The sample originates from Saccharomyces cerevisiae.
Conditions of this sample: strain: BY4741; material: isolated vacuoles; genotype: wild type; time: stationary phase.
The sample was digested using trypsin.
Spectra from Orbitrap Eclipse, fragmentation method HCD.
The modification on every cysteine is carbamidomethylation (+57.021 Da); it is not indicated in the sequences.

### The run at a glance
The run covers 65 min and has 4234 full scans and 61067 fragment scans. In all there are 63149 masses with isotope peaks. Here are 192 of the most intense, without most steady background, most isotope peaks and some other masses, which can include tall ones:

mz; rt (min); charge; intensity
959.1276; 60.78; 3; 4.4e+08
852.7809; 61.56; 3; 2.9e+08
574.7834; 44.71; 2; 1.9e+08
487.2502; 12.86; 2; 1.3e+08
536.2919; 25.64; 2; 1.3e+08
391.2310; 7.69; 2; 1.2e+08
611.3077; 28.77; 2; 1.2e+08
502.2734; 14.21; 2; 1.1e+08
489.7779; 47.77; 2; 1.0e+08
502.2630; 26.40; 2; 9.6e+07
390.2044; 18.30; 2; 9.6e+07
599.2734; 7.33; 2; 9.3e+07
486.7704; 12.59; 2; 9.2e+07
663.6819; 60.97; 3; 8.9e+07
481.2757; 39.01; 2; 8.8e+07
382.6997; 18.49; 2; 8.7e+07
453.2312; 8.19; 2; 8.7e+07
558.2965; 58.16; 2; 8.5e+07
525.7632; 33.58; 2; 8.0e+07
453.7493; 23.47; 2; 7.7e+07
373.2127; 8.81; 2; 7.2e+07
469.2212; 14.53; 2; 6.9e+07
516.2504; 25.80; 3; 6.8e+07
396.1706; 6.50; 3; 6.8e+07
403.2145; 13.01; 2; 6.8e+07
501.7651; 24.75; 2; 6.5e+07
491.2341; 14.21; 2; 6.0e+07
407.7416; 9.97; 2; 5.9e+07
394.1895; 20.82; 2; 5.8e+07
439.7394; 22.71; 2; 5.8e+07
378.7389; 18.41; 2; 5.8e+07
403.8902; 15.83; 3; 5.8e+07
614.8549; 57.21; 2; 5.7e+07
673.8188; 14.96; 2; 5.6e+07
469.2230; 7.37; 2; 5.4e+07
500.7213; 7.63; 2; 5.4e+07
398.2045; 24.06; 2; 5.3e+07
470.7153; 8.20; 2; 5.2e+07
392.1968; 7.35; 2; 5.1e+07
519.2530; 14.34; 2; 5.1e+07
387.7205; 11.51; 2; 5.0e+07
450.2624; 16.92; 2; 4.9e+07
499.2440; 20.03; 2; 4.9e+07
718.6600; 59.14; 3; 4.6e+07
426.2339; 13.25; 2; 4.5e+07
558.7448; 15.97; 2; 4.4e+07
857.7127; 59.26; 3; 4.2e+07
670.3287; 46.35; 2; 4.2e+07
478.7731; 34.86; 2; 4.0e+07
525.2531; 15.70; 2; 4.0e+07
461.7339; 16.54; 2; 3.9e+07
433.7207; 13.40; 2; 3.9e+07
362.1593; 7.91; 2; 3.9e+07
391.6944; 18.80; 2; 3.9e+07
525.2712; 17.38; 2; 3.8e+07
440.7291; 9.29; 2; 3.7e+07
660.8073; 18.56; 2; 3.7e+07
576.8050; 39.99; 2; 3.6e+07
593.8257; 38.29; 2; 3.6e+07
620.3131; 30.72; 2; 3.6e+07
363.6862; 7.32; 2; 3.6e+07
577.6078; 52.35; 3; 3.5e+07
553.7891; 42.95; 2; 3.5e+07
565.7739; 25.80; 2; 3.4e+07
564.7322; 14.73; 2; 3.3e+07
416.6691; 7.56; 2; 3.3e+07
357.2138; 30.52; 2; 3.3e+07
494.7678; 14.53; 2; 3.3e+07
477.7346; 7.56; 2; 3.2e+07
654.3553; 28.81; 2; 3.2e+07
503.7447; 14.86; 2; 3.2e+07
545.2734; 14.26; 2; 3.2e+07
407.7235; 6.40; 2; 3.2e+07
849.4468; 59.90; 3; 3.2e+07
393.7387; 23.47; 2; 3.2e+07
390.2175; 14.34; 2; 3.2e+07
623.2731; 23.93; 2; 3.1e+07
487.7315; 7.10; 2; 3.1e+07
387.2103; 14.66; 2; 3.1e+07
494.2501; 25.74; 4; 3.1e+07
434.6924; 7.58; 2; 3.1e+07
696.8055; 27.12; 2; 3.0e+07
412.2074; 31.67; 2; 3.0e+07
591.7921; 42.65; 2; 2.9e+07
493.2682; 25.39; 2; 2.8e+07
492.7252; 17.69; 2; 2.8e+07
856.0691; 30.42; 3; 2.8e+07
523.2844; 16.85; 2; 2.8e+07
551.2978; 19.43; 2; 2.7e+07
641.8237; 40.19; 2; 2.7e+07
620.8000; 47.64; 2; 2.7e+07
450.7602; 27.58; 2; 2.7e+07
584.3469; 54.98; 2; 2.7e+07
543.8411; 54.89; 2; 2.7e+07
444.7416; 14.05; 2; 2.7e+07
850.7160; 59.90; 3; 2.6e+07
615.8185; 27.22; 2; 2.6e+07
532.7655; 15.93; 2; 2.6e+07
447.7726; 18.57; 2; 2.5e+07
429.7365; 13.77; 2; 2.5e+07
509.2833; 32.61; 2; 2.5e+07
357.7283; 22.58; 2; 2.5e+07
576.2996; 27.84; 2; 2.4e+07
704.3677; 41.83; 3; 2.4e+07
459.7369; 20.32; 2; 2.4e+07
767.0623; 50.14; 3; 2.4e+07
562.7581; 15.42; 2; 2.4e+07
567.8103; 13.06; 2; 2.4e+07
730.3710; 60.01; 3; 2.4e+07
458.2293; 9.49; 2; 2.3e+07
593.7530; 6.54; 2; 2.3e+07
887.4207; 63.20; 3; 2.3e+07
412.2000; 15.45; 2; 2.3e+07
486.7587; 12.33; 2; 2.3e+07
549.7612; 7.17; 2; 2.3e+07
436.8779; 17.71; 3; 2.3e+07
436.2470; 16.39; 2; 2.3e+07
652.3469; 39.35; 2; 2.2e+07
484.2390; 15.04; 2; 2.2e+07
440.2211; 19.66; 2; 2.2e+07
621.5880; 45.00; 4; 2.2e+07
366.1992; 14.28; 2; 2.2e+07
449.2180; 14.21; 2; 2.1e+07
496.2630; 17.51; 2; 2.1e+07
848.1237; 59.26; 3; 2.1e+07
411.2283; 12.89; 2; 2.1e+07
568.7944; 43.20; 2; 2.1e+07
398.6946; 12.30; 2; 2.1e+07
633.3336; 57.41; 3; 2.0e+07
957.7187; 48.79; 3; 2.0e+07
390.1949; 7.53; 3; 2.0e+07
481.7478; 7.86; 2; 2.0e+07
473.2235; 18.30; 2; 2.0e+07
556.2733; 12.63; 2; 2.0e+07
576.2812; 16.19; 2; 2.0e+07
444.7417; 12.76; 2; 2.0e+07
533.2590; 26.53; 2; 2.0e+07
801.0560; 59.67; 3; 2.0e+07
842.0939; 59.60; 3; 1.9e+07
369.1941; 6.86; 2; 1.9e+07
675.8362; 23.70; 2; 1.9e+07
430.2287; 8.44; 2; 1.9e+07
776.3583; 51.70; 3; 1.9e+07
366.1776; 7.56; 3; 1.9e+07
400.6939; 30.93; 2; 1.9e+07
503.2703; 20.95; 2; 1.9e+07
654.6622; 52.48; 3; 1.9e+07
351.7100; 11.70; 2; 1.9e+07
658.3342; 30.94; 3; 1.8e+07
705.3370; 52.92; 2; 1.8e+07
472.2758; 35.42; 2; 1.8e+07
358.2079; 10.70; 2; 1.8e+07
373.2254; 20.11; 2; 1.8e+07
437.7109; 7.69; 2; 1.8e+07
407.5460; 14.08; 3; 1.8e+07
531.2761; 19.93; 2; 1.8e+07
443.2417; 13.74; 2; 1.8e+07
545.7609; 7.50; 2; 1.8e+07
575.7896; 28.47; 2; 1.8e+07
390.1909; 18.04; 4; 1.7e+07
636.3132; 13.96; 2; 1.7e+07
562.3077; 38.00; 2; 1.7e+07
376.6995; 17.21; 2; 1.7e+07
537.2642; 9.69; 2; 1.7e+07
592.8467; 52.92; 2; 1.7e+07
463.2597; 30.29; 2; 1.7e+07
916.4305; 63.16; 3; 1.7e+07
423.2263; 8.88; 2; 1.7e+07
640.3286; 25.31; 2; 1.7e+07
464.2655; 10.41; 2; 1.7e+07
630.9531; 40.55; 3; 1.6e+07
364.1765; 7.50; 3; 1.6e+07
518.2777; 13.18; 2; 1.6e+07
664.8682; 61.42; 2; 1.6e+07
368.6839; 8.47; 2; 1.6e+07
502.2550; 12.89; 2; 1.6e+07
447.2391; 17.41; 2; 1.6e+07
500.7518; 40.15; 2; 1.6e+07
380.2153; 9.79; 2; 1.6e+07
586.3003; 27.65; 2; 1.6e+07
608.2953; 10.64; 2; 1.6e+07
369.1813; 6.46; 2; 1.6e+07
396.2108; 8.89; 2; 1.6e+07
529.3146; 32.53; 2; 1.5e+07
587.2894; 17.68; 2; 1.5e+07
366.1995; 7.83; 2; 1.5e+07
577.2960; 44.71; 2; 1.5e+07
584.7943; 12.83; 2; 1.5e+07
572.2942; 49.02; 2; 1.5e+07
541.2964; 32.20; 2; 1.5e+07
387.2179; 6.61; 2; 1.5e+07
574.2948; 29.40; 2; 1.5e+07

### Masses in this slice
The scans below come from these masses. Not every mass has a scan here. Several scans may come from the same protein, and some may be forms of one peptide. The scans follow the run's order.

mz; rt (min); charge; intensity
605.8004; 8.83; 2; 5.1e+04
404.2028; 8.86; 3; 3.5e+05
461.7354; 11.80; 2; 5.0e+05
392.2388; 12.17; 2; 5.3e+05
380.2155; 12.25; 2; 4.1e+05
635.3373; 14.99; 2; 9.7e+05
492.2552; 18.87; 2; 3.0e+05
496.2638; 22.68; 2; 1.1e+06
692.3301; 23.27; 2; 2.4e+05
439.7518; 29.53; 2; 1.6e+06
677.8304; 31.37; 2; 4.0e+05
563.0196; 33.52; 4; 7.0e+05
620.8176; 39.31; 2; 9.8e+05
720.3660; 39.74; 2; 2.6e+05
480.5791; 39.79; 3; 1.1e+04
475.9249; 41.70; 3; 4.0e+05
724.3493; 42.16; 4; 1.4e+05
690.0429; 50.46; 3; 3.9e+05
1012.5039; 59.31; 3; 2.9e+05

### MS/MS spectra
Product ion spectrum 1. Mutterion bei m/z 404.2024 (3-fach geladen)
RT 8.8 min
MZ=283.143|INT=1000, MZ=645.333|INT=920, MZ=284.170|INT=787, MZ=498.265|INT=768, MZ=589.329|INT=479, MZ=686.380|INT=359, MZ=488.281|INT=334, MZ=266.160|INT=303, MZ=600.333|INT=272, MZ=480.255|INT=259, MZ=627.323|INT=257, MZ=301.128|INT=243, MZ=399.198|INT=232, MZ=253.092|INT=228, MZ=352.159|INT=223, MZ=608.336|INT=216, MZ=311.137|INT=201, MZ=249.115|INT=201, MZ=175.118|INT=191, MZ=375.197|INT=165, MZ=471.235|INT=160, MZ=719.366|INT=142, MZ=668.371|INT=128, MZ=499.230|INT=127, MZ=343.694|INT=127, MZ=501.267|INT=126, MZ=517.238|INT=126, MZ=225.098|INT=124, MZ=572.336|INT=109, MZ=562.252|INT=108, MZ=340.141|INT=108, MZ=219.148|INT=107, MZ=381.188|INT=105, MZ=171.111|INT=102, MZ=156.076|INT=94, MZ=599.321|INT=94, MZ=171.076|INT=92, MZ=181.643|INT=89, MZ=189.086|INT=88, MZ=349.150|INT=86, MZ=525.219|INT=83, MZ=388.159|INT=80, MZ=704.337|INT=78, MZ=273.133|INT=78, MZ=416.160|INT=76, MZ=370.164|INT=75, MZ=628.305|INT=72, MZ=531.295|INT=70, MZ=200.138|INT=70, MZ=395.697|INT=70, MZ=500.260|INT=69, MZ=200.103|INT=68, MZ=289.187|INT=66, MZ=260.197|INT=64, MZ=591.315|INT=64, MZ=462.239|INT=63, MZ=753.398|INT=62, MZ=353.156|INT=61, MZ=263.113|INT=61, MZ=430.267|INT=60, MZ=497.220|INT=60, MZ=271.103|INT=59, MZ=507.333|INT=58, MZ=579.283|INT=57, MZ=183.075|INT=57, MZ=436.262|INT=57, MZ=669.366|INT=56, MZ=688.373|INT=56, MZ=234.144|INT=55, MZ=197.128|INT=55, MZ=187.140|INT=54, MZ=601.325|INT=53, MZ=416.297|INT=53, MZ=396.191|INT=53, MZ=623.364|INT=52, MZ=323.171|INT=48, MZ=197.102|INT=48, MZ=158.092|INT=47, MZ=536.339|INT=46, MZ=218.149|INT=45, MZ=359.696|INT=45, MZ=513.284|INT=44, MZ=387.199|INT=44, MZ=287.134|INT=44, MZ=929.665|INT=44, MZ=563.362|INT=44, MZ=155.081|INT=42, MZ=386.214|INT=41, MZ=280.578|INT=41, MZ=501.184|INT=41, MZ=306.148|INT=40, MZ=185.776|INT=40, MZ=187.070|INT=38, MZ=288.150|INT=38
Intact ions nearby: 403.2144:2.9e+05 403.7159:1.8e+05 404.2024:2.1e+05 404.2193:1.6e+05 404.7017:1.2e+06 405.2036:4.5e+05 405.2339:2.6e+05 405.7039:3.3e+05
Interpretation: HYSHPTLAER
Confidence: firm, 99%
Marked peaks:
mz,ion
158.092,y1-NH3
175.118,y1
263.113,b4(2+)
273.133,a2
287.134,y2-NH3
301.128,b2
343.694,y6(2+)
353.156,b6-H2O(2+)
375.197,y3
388.159,b3
488.281,y4
497.220,a4
525.219,b4
589.329,y5
668.371,y6-H2O
686.380,y6

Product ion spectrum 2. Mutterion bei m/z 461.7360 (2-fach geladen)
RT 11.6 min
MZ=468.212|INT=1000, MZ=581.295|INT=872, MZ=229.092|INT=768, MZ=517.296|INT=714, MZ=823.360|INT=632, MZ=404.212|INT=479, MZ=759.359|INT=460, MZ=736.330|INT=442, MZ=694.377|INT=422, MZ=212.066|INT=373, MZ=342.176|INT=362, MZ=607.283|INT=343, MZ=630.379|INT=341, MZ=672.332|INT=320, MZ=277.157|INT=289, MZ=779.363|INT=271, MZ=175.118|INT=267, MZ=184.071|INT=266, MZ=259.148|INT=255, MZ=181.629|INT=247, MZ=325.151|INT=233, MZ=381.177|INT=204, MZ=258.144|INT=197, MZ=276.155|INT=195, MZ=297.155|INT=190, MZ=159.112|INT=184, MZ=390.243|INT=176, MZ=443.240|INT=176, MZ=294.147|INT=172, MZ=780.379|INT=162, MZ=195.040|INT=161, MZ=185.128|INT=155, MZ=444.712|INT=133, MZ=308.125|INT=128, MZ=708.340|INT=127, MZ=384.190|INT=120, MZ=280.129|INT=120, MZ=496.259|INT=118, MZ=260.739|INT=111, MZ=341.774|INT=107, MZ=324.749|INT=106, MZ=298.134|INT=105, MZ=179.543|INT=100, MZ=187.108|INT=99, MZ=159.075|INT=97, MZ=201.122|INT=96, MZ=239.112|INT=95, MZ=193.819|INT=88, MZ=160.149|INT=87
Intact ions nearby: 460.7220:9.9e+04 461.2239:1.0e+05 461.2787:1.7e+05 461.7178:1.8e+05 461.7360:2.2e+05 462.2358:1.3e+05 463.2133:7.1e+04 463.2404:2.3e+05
Interpretation: NNLLSSM(ox)K
Confidence: firm, 99%
Marked peaks:
mz,ion
212.066,b2-NH3
229.092,b2
294.147,y2
325.151,b3-NH3
342.176,b3
381.177,y3
404.212,y4-CH4SO
468.212,y4
517.296,y5-CH4SO
581.295,y5
630.379,y6-CH4SO
694.377,y6

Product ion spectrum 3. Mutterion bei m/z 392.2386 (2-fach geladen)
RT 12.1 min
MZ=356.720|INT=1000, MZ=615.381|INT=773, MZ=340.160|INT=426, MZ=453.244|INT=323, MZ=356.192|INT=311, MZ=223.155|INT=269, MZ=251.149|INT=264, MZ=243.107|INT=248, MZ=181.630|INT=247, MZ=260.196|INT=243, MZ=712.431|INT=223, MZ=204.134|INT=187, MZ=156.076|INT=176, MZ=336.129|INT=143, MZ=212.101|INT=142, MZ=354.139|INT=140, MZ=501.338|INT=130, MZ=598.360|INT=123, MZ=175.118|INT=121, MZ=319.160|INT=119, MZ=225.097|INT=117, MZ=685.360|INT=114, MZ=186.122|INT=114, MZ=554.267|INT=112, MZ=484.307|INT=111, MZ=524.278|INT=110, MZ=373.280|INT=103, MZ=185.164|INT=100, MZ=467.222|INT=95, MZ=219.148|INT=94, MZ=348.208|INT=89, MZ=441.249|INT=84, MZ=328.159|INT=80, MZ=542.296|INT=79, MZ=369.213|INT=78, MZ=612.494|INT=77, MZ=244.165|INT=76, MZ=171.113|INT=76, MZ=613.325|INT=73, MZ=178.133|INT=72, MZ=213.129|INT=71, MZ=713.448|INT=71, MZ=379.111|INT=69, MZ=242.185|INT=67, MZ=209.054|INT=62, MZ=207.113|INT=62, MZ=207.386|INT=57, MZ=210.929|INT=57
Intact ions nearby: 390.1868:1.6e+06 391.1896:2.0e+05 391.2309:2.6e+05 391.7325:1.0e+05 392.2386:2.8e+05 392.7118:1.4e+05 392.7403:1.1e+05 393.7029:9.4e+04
Interpretation: APNQILK
Confidence: good, 90%
Marked peaks:
mz,ion
242.185,y2-H2O
260.196,y2
340.160,internal PNQ
348.208,y6-NH3(2+)
356.192,internal NQI
356.720,y6(2+)
373.280,y3
453.244,internal PNQI
484.307,y4-NH3
501.338,y4
524.278,b5
598.360,y5-NH3
615.381,y5
712.431,y6

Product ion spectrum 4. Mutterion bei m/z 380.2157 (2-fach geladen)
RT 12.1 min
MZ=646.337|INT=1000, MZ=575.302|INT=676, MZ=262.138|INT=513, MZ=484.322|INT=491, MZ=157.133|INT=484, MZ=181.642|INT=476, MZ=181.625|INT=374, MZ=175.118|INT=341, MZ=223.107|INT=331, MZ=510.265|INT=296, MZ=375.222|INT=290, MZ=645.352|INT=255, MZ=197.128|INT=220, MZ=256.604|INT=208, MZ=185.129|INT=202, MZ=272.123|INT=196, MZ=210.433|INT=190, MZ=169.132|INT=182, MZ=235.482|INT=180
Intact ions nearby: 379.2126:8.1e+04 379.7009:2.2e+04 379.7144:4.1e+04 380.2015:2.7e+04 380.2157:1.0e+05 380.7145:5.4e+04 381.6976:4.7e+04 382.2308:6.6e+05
Interpretation: LAAEIDK
Confidence: good, 95%
Marked peaks:
mz,ion
157.133,a2
185.129,b2
262.138,y2
272.123,internal AAE
375.222,y3
575.302,y5
646.337,y6

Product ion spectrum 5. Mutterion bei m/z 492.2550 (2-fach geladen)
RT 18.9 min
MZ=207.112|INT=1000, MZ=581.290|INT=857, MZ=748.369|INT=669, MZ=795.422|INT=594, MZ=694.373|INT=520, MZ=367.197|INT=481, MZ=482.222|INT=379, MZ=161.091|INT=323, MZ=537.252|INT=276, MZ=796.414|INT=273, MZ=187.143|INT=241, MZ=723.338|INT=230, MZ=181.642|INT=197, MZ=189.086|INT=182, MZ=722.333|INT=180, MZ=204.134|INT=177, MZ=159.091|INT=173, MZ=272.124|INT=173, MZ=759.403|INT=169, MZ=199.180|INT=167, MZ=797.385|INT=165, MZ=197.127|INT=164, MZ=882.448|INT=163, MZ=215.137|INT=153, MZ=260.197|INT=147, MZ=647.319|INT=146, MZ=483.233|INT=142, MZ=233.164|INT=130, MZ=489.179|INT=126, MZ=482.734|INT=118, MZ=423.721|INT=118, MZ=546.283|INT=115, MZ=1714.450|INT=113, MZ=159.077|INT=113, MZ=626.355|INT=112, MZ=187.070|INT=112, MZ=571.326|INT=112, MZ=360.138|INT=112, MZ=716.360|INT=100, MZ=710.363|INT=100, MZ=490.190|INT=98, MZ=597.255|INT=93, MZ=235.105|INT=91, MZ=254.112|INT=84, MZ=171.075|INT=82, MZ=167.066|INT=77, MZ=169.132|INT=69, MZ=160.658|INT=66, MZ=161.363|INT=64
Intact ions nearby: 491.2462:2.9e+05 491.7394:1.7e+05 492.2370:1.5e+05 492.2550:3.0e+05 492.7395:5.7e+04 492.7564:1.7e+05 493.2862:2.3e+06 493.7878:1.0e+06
Interpretation: TSTLVDYGK
Confidence: firm, 99%
Marked peaks:
mz,ion
161.091,a2
171.075,b2-H2O
189.086,b2
204.134,y2
272.124,b3-H2O
367.197,y3
482.222,y4
581.290,y5
694.373,y6
795.422,y7
882.448,y8

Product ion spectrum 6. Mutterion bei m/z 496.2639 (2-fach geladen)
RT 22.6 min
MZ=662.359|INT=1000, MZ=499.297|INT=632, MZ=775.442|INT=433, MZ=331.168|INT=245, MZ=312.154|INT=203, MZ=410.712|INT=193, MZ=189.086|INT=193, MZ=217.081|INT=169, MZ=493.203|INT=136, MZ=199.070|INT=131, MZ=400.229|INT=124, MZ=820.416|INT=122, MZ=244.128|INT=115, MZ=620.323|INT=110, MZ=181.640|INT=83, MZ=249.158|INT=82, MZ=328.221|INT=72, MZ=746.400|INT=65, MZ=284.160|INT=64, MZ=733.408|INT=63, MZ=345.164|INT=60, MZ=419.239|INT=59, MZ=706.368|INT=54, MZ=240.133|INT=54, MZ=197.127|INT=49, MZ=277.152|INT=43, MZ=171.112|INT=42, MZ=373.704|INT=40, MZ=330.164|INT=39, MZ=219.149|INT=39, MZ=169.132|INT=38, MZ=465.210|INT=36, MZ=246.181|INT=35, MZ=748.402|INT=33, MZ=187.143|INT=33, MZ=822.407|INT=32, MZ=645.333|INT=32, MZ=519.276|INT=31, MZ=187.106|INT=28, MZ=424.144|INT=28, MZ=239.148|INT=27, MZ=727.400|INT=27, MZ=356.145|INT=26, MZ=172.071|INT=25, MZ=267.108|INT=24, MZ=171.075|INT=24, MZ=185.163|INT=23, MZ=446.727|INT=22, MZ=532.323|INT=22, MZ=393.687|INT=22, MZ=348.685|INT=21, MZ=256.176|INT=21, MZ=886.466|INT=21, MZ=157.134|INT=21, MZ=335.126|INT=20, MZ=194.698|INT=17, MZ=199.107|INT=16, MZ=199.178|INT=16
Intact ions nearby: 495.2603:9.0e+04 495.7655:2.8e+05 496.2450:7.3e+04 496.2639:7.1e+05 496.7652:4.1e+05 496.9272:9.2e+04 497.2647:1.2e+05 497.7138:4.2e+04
Interpretation: DTLYVRPQ
Confidence: firm, 99%
Marked peaks:
mz,ion
189.086,a2
199.070,b2-H2O
217.081,b2
244.128,y2
249.158,internal LY-CO
256.176,internal VR
277.152,internal LY
312.154,b3-H2O
330.164,b3
400.229,y3
419.239,internal YVR
499.297,y4
532.323,internal LYVR
645.333,y5-NH3
662.359,y5
748.402,b6
775.442,y6

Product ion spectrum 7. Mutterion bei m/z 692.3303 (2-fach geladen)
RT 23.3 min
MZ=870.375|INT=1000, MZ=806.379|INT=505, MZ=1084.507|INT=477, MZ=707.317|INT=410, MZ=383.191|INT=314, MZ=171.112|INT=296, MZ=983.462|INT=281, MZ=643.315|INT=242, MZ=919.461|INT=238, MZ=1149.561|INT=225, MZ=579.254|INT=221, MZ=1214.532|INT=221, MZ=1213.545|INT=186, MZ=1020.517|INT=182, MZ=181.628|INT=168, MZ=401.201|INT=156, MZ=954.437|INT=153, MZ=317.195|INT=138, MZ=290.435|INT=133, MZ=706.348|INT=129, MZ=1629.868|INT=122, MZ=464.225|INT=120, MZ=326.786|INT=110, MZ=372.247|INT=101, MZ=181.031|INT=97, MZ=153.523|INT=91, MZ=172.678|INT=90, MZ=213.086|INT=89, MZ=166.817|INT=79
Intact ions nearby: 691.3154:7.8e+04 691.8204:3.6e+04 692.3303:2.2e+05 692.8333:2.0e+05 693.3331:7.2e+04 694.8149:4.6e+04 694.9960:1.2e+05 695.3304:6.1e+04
Interpretation: AVETLYQDM(ox)AAR
Confidence: firm, 99%
Marked peaks:
mz,ion
171.112,b2
317.195,y3
383.191,b4-H2O
401.201,b4
464.225,y4
579.254,y5
643.315,y6-CH4SO
707.317,y6
806.379,y7-CH4SO
870.375,y7
919.461,y8-CH4SO
983.462,y8
1084.507,y9
1213.545,y10

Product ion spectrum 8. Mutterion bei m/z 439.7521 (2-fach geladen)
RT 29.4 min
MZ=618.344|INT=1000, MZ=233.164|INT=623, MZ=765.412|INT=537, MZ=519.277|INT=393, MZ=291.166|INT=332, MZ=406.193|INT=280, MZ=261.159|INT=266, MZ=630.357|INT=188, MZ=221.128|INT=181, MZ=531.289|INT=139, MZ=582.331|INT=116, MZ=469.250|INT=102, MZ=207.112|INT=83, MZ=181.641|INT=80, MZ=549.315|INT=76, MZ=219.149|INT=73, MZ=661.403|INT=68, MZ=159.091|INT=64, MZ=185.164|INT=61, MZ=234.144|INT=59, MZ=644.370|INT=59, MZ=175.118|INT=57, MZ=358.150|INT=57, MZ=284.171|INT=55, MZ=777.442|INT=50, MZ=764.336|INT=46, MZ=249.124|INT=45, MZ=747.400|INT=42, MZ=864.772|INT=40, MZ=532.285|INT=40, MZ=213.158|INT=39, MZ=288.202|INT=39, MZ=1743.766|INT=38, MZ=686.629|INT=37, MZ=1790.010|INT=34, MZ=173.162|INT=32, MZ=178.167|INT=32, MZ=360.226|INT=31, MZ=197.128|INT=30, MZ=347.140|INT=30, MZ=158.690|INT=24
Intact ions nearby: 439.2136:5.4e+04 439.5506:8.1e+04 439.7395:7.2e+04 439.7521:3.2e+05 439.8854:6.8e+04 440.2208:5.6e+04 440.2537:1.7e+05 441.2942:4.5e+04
Interpretation: IFVIDGSK
Confidence: firm, 99%
Marked peaks:
mz,ion
185.164,internal VI-CO
213.158,internal VI
233.164,a2
234.144,y2
261.159,b2
291.166,y3
360.226,b3
406.193,y4
519.277,y5
618.344,y6
747.400,y7-H2O
765.412,y7

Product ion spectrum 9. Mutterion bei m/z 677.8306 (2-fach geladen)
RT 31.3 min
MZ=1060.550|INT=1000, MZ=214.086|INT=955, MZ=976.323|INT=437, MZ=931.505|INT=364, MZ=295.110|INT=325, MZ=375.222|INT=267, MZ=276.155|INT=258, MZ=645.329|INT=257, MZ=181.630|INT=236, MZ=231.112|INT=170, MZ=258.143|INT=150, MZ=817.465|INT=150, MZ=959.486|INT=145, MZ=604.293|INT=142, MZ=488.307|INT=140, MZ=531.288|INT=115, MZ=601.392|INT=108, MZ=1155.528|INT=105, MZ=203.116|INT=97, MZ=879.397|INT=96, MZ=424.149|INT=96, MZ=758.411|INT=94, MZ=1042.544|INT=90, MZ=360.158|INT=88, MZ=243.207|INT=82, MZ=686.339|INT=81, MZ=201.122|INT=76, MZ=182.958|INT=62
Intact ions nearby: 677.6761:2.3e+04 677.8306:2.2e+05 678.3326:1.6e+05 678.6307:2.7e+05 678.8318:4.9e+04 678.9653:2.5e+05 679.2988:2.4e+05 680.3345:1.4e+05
Interpretation: FM(ox)ENSELLVEK
Confidence: firm, 99%
Marked peaks:
mz,ion
231.112,b2-CH4SO
258.143,y2-H2O
276.155,y2
295.110,b2
375.222,y3
424.149,b3
488.307,y4
601.392,y5
604.293,y10(2+)
817.465,y7
931.505,y8
1042.544,y9-H2O
1060.550,y9

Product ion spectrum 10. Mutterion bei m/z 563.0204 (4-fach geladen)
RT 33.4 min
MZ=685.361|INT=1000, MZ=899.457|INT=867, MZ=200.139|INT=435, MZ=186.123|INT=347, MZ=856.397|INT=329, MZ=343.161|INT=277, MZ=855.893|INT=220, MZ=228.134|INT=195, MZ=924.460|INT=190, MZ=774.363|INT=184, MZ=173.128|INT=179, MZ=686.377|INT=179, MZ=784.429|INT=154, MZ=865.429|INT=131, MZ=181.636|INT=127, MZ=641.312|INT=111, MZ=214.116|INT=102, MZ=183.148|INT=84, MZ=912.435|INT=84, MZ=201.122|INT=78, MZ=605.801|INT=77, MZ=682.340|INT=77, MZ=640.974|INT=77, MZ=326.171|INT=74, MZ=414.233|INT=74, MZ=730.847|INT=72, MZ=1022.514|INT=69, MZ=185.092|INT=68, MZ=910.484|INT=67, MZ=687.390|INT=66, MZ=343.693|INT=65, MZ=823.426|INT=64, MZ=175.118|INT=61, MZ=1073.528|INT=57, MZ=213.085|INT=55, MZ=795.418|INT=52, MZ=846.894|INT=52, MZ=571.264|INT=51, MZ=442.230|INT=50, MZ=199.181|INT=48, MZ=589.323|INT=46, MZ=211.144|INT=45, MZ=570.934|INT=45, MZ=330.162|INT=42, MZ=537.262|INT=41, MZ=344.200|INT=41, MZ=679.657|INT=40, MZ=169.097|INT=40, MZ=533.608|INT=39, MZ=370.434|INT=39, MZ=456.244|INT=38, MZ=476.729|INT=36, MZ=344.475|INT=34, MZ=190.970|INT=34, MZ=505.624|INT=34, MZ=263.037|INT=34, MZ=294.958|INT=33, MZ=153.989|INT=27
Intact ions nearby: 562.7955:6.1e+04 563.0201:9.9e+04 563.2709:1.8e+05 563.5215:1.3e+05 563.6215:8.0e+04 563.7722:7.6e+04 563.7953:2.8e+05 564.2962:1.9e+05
Against scan 1, the neutral mass is about 1038.47 Da heavier. Recurring here: that scan's y1, y5, y6 and y6(2+).
Interpretation: NVDPLYSSYHYSHPTLAER
Confidence: firm, 99%
Marked peaks:
mz,ion
175.118,y1
186.123,a2
214.116,b2
326.171,internal DPL
343.693,y6(2+)
537.262,y9(2+)
570.934,y14(3+)
571.264,y14(3+) 13C
589.323,y5
605.801,y10(2+)
640.974,y16(3+)
641.312,y16(3+) 13C
686.377,y6
730.847,y12(2+)
774.363,y13(2+)
823.426,y7
846.894,y14-H2O(2+)
855.893,y14(2+)
856.397,y14(2+) 13C
910.484,y8
912.435,y15(2+)
1073.528,y9

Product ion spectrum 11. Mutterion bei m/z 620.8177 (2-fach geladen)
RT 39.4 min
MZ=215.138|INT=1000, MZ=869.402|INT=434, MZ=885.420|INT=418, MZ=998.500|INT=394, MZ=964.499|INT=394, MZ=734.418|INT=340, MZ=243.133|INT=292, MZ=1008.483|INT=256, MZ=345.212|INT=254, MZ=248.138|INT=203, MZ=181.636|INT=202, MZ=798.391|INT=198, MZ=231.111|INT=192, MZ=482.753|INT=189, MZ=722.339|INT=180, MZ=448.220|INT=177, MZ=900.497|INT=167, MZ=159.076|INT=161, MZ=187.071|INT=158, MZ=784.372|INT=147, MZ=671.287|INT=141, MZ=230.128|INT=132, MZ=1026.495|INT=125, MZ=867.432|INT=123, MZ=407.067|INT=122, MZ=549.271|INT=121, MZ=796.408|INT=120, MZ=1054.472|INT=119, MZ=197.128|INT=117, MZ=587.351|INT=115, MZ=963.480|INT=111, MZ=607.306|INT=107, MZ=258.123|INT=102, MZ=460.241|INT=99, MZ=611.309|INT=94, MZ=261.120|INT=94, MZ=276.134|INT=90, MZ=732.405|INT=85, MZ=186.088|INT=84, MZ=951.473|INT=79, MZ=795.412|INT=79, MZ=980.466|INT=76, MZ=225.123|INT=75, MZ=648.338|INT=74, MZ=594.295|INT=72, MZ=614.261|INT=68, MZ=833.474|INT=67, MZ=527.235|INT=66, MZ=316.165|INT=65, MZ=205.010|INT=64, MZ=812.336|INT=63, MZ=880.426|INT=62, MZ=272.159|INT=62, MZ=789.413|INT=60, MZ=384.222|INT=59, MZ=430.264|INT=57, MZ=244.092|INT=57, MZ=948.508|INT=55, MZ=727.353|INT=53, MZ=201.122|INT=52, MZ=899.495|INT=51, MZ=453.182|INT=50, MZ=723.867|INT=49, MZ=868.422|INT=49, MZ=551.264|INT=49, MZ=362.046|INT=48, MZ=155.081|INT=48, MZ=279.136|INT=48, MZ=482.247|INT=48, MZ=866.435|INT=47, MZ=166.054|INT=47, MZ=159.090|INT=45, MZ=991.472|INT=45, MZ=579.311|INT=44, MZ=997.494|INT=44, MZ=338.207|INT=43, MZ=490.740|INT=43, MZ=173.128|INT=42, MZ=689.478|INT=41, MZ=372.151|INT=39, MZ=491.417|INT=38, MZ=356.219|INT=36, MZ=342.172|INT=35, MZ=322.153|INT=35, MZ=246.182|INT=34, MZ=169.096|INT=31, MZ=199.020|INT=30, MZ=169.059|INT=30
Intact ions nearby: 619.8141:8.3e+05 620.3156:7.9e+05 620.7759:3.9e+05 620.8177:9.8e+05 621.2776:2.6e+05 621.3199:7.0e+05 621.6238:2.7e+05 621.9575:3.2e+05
Interpretation: EILSGFHNAGPV
Confidence: firm, 99%
Marked peaks:
mz,ion
197.128,y2-H2O
215.138,y2
225.123,b2-H2O
243.133,b2
272.159,y3
338.207,b3-H2O
356.219,b3
594.295,y6
798.391,y8
880.426,b8-H2O
885.420,y9
951.473,b9-H2O
998.500,y10
1008.483,b10-H2O
1026.495,b10

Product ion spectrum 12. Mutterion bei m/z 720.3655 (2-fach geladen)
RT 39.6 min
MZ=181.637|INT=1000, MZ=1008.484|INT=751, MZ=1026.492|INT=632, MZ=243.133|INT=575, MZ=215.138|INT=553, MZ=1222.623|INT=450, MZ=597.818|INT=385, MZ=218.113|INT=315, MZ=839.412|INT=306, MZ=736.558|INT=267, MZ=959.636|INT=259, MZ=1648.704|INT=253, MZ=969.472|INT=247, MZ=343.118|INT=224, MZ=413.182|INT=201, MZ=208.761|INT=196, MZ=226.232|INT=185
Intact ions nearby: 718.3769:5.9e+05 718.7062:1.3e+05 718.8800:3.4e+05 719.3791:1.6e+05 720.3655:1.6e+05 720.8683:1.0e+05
Interpretation: EILSGFHNAGPVAGA
Confidence: good, 90%
Marked peaks:
mz,ion
215.138,a2
218.113,y3
243.133,b2
969.472,b9
1008.484,b10-H2O
1026.492,b10
1222.623,b12

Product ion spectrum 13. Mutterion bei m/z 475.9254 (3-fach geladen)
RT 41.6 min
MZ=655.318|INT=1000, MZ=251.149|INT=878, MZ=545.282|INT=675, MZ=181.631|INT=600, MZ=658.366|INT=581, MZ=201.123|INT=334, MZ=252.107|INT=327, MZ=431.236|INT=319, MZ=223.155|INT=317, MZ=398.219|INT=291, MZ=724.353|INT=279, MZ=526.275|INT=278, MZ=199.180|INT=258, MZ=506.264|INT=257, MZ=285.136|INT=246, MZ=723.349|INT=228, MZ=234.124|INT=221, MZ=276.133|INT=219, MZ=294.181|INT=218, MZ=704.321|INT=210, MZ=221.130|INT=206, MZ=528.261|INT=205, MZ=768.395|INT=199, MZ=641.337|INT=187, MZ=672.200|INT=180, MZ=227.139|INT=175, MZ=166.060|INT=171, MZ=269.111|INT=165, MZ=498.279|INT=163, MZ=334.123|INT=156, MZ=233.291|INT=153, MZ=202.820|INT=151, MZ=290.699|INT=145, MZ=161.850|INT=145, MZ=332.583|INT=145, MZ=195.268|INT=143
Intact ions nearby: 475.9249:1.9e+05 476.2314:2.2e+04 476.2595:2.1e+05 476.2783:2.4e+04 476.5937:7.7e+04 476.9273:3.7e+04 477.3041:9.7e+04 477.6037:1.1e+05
Interpretation: LHFQELINHFK
Confidence: firm, 99%
Marked peaks:
mz,ion
223.155,a2
251.149,b2
252.107,internal NH
276.133,internal FQ
285.136,internal HF
294.181,y2
398.219,b3
431.236,y3
498.279,a4
506.264,y8-NH3(2+)
526.275,b4
528.261,y4-NH3
545.282,y4
641.337,y5-NH3
655.318,b5
658.366,y5
768.395,b6

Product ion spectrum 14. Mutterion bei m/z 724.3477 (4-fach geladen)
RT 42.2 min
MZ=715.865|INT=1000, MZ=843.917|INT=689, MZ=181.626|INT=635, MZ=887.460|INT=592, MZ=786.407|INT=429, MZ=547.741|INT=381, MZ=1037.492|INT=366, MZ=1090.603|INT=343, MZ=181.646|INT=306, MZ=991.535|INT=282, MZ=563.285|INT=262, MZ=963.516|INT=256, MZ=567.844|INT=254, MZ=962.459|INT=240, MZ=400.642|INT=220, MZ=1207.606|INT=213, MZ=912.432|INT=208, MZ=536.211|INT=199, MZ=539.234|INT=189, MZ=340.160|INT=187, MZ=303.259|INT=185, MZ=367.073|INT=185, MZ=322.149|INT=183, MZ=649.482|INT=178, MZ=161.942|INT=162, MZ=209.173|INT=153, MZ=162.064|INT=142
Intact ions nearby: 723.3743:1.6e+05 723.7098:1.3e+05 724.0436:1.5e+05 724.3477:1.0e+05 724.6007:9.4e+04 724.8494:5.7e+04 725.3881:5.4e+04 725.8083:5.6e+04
Interpretation: unassigned

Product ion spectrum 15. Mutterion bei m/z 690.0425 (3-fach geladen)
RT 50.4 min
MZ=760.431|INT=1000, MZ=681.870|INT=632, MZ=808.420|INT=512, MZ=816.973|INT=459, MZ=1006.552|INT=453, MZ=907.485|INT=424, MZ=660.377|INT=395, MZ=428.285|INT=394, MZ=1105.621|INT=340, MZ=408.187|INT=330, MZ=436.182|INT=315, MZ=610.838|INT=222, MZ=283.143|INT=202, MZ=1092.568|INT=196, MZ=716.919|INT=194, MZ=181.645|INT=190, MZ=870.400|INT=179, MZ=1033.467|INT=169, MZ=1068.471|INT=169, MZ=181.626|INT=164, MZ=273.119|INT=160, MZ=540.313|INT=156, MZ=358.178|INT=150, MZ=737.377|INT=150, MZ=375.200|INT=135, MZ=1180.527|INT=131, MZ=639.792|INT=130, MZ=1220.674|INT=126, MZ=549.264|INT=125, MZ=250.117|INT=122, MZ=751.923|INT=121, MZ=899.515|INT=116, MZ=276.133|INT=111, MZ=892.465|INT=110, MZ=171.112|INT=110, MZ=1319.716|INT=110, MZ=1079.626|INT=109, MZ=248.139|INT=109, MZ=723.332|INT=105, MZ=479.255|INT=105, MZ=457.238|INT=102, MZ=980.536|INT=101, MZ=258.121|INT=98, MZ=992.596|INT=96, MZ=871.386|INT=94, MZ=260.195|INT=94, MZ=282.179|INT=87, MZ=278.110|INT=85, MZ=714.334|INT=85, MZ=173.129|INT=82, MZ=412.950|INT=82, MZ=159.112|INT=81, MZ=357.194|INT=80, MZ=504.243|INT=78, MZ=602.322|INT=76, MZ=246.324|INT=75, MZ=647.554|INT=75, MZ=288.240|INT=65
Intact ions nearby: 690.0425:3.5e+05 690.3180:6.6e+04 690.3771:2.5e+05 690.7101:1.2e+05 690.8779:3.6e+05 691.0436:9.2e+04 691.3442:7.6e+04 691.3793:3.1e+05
Interpretation: ASNYISIVNNGSHGLLPAIK
Confidence: good, 90%
Marked peaks:
mz,ion
260.195,y2
273.119,b3
282.179,internal LPA
408.187,a4
428.285,y4
436.182,b4
549.264,b5
602.322,y12-NH3(2+)
610.838,y12(2+)
660.377,y13(2+)
716.919,y14(2+)
751.923,y15-NH3(2+)
760.431,y15(2+)
816.973,y16(2+)
992.596,y10
1220.674,y12
Probable second peptide in the scan: TPFYFDEFNAK (2+, m/z 689.82): y6 723.332, y7 870.400, y8 1033.467, y9 1180.527

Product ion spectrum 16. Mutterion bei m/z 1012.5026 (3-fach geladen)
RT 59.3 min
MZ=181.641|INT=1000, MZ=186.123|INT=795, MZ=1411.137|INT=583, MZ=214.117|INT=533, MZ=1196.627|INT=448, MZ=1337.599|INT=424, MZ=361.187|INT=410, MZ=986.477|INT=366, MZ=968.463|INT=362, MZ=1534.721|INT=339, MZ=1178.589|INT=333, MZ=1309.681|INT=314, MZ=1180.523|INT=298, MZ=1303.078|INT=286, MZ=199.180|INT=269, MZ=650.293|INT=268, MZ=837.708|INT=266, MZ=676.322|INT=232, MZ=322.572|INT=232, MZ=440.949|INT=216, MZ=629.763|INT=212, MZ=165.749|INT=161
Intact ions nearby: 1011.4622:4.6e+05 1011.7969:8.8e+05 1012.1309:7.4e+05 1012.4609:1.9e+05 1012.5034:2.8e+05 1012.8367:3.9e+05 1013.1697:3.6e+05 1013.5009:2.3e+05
Interpretation: no confident match

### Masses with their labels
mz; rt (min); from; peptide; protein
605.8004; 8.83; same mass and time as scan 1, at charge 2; HYSHPTLAER; STE24
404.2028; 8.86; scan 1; HYSHPTLAER; STE24
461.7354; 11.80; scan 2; NNLLSSM(ox)K; PPN2
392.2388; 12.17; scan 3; APNQILK; VAC14
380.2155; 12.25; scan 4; LAAEIDK; NNR1
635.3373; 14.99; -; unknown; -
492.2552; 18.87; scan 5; TSTLVDYGK; LYS9
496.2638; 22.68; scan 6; DTLYVRPQ; FET3
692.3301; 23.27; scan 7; AVETLYQDM(ox)AAR; RPL20A
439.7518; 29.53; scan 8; IFVIDGSK; STE24
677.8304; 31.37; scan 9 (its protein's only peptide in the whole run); FM(ox)ENSELLVEK; YKL107W (rests on one peptide)
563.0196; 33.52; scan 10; NVDPLYSSYHYSHPTLAER; STE24
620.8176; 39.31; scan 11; EILSGFHNAGPV; RPP1B
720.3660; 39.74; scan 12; EILSGFHNAGPVAGA; RPP1B
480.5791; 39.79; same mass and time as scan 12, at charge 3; EILSGFHNAGPVAGA; RPP1B
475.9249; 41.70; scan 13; LHFQELINHFK; VAC14
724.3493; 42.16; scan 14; unknown; -
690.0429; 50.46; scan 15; ASNYISIVNNGSHGLLPAIK; VAC14
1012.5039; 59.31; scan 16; unknown; -

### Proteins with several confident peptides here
- Scans 1, 8 and 10: 3 peptides of CAAX prenyl protease 1 (STE24, P47154). These scans cover residues 250-257 and 422-440 of its 453 residues.
- Scans 3, 13 and 15: 3 peptides of Vacuole morphology and inheritance protein 14 (VAC14, Q06708). These scans cover residues 162-181, 511-517 and 786-796 of its 880 residues.
- Scans 11 and 12: 2 peptides of Large ribosomal subunit protein P1B (RPP1B, P10622). These scans cover residues 55-69 of its 106 residues.